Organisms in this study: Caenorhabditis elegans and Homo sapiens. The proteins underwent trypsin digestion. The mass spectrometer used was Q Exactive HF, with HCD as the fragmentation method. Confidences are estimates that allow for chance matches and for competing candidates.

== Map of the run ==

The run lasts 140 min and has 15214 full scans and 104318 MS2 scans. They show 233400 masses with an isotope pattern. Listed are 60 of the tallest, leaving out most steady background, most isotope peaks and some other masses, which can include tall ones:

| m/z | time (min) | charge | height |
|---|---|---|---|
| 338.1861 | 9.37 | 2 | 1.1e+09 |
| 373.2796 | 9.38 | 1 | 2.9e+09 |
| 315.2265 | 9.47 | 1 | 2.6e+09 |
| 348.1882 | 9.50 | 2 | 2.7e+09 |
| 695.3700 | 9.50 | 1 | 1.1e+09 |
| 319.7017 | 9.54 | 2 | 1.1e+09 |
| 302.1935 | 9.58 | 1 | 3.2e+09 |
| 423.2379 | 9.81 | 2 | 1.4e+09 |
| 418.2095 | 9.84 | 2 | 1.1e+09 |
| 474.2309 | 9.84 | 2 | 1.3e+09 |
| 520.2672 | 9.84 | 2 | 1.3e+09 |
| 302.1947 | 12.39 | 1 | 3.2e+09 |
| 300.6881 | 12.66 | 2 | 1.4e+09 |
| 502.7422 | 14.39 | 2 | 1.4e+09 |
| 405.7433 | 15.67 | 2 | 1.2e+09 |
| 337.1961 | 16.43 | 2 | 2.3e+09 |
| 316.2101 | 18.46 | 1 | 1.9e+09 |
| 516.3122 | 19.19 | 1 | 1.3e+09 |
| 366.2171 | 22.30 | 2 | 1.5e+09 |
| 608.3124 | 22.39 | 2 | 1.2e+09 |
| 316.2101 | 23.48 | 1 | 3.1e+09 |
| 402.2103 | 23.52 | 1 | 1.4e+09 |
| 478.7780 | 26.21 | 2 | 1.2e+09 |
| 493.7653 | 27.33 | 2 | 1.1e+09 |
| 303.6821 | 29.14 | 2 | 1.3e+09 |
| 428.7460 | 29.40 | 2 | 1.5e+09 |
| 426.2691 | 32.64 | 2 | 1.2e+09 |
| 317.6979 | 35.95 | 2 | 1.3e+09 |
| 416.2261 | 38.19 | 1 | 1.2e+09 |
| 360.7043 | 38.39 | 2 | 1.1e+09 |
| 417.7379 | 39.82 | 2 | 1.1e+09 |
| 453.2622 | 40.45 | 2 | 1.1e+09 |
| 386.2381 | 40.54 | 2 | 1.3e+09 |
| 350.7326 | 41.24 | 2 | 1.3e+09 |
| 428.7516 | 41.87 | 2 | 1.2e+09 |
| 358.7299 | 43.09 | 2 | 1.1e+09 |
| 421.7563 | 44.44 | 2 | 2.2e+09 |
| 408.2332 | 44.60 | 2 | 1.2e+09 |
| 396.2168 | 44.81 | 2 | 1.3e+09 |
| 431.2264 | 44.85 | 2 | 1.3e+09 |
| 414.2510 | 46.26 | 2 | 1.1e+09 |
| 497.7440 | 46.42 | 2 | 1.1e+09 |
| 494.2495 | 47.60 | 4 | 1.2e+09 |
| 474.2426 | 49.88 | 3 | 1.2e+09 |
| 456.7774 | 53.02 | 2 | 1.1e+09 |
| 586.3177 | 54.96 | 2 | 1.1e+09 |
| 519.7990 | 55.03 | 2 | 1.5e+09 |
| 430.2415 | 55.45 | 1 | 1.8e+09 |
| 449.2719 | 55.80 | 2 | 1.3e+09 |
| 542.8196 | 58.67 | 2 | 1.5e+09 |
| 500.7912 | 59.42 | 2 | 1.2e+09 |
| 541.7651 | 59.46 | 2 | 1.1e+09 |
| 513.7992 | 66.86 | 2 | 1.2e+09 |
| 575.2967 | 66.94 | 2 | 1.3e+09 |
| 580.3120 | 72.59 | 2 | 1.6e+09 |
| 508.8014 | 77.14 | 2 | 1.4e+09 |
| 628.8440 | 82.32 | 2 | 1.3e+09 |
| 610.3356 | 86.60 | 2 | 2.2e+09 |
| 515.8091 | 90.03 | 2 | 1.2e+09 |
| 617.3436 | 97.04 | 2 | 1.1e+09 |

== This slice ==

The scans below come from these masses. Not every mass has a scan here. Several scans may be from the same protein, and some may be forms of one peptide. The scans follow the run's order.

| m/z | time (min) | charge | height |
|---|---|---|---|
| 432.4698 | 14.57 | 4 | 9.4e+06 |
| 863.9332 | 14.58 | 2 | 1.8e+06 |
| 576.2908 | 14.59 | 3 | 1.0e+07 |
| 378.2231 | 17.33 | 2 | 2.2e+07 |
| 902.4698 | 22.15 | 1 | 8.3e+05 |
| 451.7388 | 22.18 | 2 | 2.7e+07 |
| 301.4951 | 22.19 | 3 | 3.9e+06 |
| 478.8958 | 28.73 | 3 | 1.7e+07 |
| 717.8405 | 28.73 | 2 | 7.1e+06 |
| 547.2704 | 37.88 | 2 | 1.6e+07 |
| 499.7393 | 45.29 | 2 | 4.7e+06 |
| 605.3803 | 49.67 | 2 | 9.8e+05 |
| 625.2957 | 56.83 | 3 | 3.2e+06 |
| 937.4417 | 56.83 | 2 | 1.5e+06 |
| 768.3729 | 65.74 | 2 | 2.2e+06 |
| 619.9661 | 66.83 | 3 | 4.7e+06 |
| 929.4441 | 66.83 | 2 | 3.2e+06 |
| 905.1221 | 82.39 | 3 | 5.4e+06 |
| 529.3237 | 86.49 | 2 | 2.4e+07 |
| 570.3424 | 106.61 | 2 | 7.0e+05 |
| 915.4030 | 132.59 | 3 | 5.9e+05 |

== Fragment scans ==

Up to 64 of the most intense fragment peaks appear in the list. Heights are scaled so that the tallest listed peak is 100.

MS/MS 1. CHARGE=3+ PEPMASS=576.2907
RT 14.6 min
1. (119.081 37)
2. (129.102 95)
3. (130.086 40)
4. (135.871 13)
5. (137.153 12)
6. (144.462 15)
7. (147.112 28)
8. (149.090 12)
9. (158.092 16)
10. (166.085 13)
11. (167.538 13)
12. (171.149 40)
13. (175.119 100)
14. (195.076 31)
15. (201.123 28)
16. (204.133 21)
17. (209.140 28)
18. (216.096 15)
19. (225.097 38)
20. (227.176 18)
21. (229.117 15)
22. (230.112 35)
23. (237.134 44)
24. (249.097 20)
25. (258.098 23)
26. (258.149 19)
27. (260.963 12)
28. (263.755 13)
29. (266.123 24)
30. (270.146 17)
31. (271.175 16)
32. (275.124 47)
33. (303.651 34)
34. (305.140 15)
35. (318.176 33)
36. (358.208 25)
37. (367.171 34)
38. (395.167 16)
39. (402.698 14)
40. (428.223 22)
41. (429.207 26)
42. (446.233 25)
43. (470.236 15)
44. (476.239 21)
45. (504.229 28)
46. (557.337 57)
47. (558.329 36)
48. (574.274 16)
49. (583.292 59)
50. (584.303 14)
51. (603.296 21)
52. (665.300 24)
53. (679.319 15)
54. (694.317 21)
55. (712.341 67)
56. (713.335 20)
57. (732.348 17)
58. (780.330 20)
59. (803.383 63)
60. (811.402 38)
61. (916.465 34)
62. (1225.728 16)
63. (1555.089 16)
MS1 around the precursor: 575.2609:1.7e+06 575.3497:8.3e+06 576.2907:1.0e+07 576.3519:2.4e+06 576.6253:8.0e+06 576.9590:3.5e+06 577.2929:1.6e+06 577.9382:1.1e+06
Ions assigned: 147.11 y1 +K; 204.13 y2 +G; 318.18 y3 +N; 446.23 y4 +Q; 583.29 y5 +H; 712.34 y6 +E; 811.40 y7 +V; 230.11 b2 +TQ; 367.17 b3 +H; 504.23 b4 +H; 603.30 b5 +V; 732.35 b6 +E; 803.38 b7 +A; 916.47 b8 +L; 129.10 y1-H2O; 130.09 y1-NH3; 428.22 y4-H2O; 429.21 y4-NH3; 694.32 y6-H2O; 395.17 internal-EHQ
What it could be: {"TQHHVEALVEHQNGK": "secure, 99%"}

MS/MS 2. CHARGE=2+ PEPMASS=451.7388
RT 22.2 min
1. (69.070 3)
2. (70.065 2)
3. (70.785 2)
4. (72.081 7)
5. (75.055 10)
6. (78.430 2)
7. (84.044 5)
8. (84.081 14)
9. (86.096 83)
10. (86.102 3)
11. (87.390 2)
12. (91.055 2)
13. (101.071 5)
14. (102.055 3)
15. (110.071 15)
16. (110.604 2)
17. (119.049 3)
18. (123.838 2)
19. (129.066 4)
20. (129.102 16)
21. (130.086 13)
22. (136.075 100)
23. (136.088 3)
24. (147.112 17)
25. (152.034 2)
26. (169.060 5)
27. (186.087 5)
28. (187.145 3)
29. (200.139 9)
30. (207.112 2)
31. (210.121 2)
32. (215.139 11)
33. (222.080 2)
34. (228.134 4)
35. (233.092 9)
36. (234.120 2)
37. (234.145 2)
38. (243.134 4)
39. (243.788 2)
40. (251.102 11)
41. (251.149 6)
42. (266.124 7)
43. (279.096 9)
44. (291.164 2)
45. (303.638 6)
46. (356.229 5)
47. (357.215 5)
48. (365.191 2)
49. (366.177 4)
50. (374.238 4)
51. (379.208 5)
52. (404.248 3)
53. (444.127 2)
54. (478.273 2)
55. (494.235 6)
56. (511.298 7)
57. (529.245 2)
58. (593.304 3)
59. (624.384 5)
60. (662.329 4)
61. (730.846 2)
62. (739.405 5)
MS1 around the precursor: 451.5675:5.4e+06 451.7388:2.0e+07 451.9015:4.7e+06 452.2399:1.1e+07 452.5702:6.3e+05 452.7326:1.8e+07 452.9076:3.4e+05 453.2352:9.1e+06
Ions assigned: 147.11 y1 +K; 374.24 y3 +QV; 511.30 y4 +H; 624.38 y5 +L; 739.41 y6 +D; 279.10 b2 +YD; 529.25 b4 +LH; 129.10 y1-H2O; 130.09 y1-NH3; 356.23 y3-H2O; 357.22 y3-NH3; 251.10 a2; 200.14 internal-QV-CO; 228.13 internal-QV; 251.15 internal-LH; 266.12 internal-HQ; 365.19 internal-HQV; 366.18 internal-DLH; 379.21 internal-LHQ; 478.27 internal-LHQV; 494.24 internal-DLHQ; 72.08 imm. V; 84.04 imm. Q-NH3; 84.08 imm. K-NH3; 86.10 imm. L/I; 101.07 imm. Q; 110.07 imm. H; 136.08 imm. Y
What it could be: {"YDLHQVK": "secure, 99%"}

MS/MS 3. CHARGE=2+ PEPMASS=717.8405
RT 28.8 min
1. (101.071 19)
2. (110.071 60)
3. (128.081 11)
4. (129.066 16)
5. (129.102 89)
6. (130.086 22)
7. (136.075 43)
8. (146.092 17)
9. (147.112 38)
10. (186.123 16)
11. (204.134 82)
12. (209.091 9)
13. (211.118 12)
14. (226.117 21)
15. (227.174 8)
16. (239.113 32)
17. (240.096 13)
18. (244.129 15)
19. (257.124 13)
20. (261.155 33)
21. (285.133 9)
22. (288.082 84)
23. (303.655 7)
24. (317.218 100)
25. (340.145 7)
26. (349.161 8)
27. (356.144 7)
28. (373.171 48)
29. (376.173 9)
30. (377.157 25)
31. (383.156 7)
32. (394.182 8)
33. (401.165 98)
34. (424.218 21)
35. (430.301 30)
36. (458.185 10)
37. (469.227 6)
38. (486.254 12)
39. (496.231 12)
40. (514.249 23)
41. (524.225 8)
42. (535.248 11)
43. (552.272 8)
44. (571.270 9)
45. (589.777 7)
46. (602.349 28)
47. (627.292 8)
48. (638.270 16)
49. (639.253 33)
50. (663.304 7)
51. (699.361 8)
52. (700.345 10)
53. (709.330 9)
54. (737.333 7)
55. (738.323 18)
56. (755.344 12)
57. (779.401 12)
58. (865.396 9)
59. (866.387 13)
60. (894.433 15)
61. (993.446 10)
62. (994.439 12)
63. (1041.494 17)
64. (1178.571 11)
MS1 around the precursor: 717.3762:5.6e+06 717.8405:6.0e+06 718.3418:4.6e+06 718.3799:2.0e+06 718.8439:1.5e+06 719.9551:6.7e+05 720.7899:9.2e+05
Ions assigned: 147.11 y1 +K; 261.16 y2 +N; 424.22 y3 +Y; 552.27 y4 +Q; 779.40 y6 +VQ; 894.43 y7 +D; 1041.49 y8 +F; 1178.57 y9 +H; 589.78 y9^2; 257.12 b2 +QQ; 394.18 b3 +H; 755.34 b6 +FDV; 129.10 y1-H2O; 130.09 y1-NH3; 244.13 y2-NH3; 535.25 y4-NH3; 663.30 y5-NH3; 239.11 b2-H2O; 240.10 b2-NH3; 376.17 b3-H2O; 377.16 b3-NH3; 524.23 b4-NH3; 638.27 b5-H2O; 639.25 b5-NH3; 737.33 b6-H2O; 738.32 b6-NH3; 865.40 b7-H2O; 866.39 b7-NH3; 993.45 b8-H2O; 994.44 b8-NH3; 101.07 a1; 709.33 precursor-NH3^2; 285.13 internal-HF; 110.07 imm. H; 136.08 imm. Y
What it could be: {"QQHFDVQQYNK": "secure, 99%"}

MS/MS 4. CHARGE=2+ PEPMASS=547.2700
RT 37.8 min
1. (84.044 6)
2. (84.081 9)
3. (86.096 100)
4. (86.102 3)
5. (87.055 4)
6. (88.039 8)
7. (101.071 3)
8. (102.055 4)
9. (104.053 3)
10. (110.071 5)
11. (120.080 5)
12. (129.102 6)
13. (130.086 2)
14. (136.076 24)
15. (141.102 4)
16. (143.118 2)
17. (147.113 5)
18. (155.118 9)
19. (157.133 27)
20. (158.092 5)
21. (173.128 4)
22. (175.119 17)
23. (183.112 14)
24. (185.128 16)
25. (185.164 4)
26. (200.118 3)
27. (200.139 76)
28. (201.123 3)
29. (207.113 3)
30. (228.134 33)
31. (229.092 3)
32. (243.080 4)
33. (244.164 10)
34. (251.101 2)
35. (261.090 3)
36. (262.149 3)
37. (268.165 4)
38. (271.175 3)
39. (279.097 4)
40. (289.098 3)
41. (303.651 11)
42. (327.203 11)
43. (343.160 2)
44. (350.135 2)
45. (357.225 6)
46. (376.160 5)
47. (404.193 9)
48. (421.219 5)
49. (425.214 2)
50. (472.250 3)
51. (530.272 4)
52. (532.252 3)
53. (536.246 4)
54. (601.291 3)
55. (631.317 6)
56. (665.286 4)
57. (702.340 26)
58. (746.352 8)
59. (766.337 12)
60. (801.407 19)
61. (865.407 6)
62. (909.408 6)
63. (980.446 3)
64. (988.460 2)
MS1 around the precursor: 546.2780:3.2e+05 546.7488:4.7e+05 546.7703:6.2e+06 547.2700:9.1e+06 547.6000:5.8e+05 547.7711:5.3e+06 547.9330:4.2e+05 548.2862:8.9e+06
Ions assigned: 147.11 y1 +K; 244.16 y2 +P; 404.19 y3 +C[+57.0215]; 532.25 y4 +Q; 631.32 y5 +V; 746.35 y6 +D; 909.41 y7 +Y; 980.45 y8 +A; 185.13 b2 +IA; 129.10 y1-H2O; 130.09 y1-NH3; 157.13 a2; 343.16 internal-DVQ; 350.14 internal-AYD; 84.04 imm. Q-NH3; 84.08 imm. K-NH3; 86.10 imm. L/I; 88.04 imm. D; 101.07 imm. Q; 136.08 imm. Y
What it could be: {"IAYDVQC[+57.0215]PK": "secure, 99%"}

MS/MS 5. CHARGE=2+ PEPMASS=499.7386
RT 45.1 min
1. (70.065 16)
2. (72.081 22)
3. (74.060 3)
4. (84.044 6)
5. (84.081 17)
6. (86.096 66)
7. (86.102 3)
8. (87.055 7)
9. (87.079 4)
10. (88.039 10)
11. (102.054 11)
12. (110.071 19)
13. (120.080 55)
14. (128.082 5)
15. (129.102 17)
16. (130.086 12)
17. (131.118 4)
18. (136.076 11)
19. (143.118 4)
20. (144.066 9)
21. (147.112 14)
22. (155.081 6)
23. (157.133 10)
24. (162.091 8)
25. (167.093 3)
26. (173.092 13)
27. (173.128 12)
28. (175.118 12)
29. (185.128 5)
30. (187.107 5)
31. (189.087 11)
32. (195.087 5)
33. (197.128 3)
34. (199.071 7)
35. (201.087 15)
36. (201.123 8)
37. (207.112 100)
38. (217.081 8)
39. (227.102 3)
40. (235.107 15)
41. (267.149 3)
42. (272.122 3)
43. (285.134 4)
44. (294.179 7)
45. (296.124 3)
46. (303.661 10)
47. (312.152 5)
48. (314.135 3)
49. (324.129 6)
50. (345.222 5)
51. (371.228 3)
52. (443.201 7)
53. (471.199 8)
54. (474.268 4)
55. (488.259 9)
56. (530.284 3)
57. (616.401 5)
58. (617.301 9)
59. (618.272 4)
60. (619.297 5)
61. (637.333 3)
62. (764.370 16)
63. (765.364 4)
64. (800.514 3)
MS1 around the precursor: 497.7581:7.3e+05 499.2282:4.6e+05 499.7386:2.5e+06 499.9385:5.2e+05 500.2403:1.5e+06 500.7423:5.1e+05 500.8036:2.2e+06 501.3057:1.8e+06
Ions assigned: 147.11 y1 +K; 294.18 y2 +F; 488.26 y4 +GH; 617.30 y5 +E; 764.37 y6 +F; 235.11 b2 +SF; 129.10 y1-H2O; 130.09 y1-NH3; 207.11 a2; 324.13 internal-EGH; 471.20 internal-FEGH; 84.04 imm. E-H2O; 84.08 imm. K-NH3; 102.05 imm. E; 110.07 imm. H; 120.08 imm. F
What it could be: {"SFFEGHFK": "secure, 99%"}

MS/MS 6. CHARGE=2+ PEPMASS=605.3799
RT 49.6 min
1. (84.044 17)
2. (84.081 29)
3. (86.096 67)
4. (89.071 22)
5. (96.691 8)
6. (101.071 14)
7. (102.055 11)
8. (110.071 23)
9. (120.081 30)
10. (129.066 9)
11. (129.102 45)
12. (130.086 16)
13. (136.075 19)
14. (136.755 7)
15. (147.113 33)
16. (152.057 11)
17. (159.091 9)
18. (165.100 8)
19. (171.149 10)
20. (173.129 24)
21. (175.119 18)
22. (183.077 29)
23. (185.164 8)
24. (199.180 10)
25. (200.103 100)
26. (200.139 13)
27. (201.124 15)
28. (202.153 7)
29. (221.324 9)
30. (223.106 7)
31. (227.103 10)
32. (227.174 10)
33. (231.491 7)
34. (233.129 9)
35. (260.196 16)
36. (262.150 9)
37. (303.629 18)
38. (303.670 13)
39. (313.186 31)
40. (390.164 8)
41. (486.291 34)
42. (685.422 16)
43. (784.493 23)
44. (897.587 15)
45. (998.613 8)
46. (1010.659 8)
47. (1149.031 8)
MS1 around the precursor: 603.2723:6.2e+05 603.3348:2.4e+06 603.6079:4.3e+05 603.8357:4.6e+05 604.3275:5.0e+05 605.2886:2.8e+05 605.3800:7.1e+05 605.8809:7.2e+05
Ions assigned: 147.11 y1 +K; 260.20 y2 +L; 486.29 y4 +PE; 685.42 y6 +AK; 784.49 y7 +V; 1010.66 y9 +IL; 200.10 b2 +AQ; 313.19 b3 +I; 129.10 y1-H2O; 130.09 y1-NH3; 183.08 b2-NH3; 199.18 internal-IL-CO; 200.14 internal-AK; 227.10 internal-PE; 227.17 internal-IL; 84.04 imm. E-H2O; 84.08 imm. K-NH3; 86.10 imm. L/I; 101.07 imm. Q; 102.06 imm. E
What it could be: {"AQILVAKPELK": "secure, 99%"}

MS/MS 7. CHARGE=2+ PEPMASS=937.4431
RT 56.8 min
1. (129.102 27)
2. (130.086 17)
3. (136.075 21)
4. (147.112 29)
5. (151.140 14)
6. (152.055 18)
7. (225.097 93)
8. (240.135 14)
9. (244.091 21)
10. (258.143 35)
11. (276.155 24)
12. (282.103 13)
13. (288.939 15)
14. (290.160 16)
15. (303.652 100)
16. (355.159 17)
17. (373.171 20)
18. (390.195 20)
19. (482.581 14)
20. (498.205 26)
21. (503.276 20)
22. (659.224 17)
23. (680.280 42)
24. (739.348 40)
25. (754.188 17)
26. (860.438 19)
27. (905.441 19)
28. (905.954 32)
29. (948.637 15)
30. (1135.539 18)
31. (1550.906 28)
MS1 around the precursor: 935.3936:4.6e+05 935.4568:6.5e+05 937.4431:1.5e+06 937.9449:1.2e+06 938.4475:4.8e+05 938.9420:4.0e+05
Ions assigned: 147.11 y1 +K; 276.16 y2 +E; 390.20 y3 +N; 503.28 y4 +L; 860.44 y7 +VEE; 1135.54 y9 +M[+15.9949]Q; 225.10 b2 +HS; 498.21 b4 +LC[+57.0215]; 739.35 b6 +LQ; 129.10 y1-H2O; 130.09 y1-NH3; 258.14 y2-H2O; 373.17 y3-NH3; 905.44 precursor-CH4SO^2; 244.09 internal-NE
What it could be: {"HSLC[+57.0215]LQM[+15.9949]QVEELNEK": "secure, 99%"}

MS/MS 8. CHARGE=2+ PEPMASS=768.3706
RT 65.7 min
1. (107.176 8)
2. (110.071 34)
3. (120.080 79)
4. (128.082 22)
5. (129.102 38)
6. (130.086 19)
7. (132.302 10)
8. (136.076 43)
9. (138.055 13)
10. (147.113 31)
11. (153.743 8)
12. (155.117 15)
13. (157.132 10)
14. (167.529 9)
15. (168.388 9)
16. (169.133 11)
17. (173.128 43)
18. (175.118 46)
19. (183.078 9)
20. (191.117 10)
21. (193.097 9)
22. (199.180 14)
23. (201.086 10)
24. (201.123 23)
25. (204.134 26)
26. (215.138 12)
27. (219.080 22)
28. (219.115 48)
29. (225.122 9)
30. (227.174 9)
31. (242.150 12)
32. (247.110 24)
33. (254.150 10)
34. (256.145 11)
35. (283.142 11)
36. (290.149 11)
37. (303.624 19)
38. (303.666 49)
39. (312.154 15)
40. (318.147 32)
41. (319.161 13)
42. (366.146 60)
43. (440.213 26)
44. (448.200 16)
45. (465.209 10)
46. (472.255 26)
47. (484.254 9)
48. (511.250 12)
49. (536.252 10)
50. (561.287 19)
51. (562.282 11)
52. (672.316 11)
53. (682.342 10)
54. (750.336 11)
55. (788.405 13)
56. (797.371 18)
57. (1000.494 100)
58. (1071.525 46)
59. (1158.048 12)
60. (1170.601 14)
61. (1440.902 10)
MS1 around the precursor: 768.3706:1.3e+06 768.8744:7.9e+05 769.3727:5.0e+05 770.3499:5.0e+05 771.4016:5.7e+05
Ions assigned: 147.11 y1 +K; 204.13 y2 +G; 319.16 y3 +D; 448.20 y4 +E; 561.29 y5 +I; 788.41 y7 +VQ; 1000.49 y9 +PD; 1071.53 y10 +A; 1170.60 y11 +V; 219.12 b2 +FA; 366.15 b3 +M[+15.9949]; 465.21 b4 +V; 536.25 b5 +A; 129.10 y1-H2O; 130.09 y1-NH3; 672.32 y6-NH3; 472.26 b5-CH4SO; 191.12 a2; 219.08 internal-AM[+15.9949]; 242.15 internal-QI; 247.11 internal-M[+15.9949]V; 312.15 internal-PDV; 318.15 internal-AM[+15.9949]V; 440.21 internal-PDVQ; 682.34 internal-PDVQIE; 120.08 imm. F
What it could be: {"FAM[+15.9949]VAPDVQIEDGK": "secure, 99%"}

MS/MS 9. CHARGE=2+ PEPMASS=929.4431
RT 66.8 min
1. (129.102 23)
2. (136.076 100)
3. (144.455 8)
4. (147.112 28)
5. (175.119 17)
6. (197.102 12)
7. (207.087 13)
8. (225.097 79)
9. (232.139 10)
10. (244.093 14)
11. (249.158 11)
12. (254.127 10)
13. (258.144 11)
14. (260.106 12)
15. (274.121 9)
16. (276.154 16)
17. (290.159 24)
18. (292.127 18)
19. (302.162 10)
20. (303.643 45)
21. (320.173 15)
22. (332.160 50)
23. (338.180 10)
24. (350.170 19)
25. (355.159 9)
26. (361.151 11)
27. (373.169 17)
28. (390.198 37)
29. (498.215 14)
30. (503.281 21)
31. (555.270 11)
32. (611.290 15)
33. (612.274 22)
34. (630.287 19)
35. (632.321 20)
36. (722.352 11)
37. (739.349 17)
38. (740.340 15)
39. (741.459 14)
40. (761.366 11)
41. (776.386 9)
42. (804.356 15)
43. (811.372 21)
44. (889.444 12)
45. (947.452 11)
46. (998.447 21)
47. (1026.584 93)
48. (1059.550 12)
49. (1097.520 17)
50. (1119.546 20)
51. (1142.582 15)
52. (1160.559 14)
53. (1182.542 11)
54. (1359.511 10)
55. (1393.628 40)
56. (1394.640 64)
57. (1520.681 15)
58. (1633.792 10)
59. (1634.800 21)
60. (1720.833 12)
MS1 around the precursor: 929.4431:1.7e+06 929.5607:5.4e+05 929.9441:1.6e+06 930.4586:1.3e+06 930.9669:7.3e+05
Against scan 7, the neutral mass is about 16.00 Da lighter. Recurring here: scan 7's b2, b4, b6, y1, y2, y3 and y4. Moved by the same mass: that scan's y9 to 1119.55.
Ions assigned: 147.11 y1 +K; 276.15 y2 +E; 390.20 y3 +N; 503.28 y4 +L; 632.32 y5 +E; 761.37 y6 +E; 1119.55 y9 +MQV; 1520.68 y12 +C[+57.0215]LQ; 1633.79 y13 +L; 1720.83 y14 +S; 225.10 b2 +HS; 338.18 b3 +L; 498.22 b4 +C[+57.0215]; 611.29 b5 +L; 739.35 b6 +Q; 998.45 b8 +MQ; 1097.52 b9 +V; 129.10 y1-H2O; 258.14 y2-H2O; 373.17 y3-NH3; 207.09 b2-H2O; 320.17 b3-H2O; 197.10 a2; 361.15 internal-SLC[+57.0215]
What it could be: {"HSLC[+57.0215]LQMQVEELNEK": "secure, 99%"}

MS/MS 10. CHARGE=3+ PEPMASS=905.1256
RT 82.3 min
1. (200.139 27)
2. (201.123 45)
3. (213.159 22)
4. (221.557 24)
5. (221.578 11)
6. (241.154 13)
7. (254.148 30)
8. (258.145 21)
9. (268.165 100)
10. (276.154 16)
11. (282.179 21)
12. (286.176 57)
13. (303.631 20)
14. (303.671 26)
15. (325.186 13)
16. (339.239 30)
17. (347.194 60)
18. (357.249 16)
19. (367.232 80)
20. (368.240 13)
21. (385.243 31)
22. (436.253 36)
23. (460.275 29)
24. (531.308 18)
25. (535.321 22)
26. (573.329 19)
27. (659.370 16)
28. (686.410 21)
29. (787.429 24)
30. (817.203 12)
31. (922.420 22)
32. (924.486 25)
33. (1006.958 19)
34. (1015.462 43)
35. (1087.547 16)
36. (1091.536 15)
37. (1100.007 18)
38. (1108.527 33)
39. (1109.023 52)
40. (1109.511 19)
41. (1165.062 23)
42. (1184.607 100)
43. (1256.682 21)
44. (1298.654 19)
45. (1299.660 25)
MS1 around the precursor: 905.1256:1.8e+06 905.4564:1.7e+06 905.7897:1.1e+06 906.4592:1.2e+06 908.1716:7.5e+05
Ions assigned: 276.15 y2 +EK; 347.19 y3 +A; 460.28 y4 +L; 531.31 y5 +A; 659.37 y6 +Q; 787.43 y7 +Q; 924.49 y8 +H; 1087.55 y9 +Y; 1184.61 y10 +P; 1298.65 y11 +N; 922.42 y16^2; 1015.46 y17^2 +W; 1108.53 y19^2 +SV; 1165.06 y20^2 +I; 286.18 b3 +LAT; 385.24 b4 +V; 258.15 y2-H2O; 1006.96 y17-NH3^2; 1100.01 y19-NH3^2; 268.17 b3-H2O; 367.23 b4-H2O; 357.25 a4; 201.12 internal-TV; 213.16 internal-VI; 1109.02 y19^2 M+1; 1299.66 y11 M+1
What it could be: {"LATVISVWNSDTQNPYHQQALAEK": "secure, 99%"}

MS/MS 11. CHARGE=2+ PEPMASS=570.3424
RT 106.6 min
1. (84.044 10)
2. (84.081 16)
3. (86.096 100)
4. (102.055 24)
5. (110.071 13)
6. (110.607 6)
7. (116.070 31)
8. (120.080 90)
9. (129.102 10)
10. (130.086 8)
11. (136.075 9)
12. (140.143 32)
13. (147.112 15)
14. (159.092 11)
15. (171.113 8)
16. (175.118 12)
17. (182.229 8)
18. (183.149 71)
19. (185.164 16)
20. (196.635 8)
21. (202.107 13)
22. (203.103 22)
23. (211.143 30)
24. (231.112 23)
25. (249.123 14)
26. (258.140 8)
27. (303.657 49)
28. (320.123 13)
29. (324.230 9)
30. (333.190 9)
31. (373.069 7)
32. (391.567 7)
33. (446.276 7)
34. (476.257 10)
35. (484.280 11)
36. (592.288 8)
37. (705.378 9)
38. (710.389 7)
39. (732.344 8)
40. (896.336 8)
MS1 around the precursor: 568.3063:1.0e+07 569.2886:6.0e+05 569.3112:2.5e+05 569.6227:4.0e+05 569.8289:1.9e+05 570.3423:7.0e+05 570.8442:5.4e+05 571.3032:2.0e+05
Ions assigned: -
What it could be: unknown

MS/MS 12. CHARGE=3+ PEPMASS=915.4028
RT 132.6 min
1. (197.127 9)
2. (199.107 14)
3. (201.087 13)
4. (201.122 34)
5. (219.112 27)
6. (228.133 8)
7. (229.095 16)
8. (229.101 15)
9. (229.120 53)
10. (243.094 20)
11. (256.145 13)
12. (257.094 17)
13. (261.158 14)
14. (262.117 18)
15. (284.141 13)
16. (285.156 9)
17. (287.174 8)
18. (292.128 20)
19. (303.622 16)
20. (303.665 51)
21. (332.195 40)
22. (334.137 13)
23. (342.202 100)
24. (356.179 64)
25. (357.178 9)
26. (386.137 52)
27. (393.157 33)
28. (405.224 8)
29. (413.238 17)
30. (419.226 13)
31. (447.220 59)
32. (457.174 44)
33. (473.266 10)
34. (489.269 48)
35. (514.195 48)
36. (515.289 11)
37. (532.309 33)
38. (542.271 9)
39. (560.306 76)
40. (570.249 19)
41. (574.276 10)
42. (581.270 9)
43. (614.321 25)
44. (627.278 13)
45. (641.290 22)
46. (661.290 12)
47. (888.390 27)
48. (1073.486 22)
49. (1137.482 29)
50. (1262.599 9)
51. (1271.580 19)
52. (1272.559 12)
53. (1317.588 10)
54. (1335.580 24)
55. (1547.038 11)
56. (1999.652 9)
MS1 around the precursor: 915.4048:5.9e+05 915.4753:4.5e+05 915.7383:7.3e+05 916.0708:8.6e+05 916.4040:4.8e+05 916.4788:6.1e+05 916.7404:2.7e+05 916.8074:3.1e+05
Ions assigned: 1137.48 y10; 1335.58 y12 +PT; 257.09 b2 +C[+39.9949]L; 386.14 b3 +E; 457.17 b4 +A; 514.20 b5 +G; 627.28 b6 +I; 888.39 b8 +NF; 1073.49 y10-CH4SO; 1271.58 y12-CH4SO; 229.10 a2; 285.16 internal-GIN; 393.16 internal-NFM
What it could be: {"C[+39.9949]LEAGINFMVYQPTPWEAASDSM[+15.9949]K": "outside chance, 35%", "something unlisted": "favoured, 65%"}

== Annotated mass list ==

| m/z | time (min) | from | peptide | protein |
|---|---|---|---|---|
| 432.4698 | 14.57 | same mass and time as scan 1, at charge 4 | TQHHVEALVEHQNGK | MRPL18 |
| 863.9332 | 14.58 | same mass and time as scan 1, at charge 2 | TQHHVEALVEHQNGK | MRPL18 |
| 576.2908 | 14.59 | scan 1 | TQHHVEALVEHQNGK | MRPL18 |
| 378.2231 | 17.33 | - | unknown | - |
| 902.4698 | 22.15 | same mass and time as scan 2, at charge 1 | YDLHQVK | MYBBP1A |
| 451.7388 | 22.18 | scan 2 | YDLHQVK | MYBBP1A |
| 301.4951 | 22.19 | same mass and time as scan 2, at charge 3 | YDLHQVK | MYBBP1A |
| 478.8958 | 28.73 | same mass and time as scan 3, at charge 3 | QQHFDVQQYNK | MCUB |
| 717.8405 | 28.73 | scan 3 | QQHFDVQQYNK | MCUB |
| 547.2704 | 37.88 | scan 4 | IAYDVQC[+57.0215]PK | MCUB |
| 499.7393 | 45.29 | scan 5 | SFFEGHFK | GEMIN4 |
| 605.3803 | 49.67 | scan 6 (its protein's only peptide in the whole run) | AQILVAKPELK | CBX2 (rests on one peptide) |
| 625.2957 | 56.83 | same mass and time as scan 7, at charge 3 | HSLC[+57.0215]LQM[+15.9949]QVEELNEK | MCUB |
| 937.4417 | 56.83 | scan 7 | HSLC[+57.0215]LQM[+15.9949]QVEELNEK | MCUB |
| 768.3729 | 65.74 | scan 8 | FAM[+15.9949]VAPDVQIEDGK | UBA2 |
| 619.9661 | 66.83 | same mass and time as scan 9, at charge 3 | HSLC[+57.0215]LQMQVEELNEK | MCUB |
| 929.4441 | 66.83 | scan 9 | HSLC[+57.0215]LQMQVEELNEK | MCUB |
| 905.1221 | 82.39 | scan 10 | LATVISVWNSDTQNPYHQQALAEK | GEMIN4 |
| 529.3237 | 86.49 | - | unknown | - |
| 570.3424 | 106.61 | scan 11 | unknown | - |
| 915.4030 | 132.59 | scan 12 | C[+39.9949]LEAGINFMVYQPTPWEAASDSM[+15.9949]K (only a guess) | MRPL18, if the peptide is right |

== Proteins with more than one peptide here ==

- Scans 3, 4, 7 and 9: 3 peptides of Calcium uniporter regulatory subunit MCUb, mitochondrial (MCUB, Q9NWR8, Homo sapiens). These scans cover residues 141-149, 294-304 and 321-335 of its 336 residues.
- Scans 5 and 10: 2 peptides of Gem-associated protein 4 (GEMIN4, P57678, Homo sapiens). These scans cover residues 269-292 and 776-783 of its 1058 residues.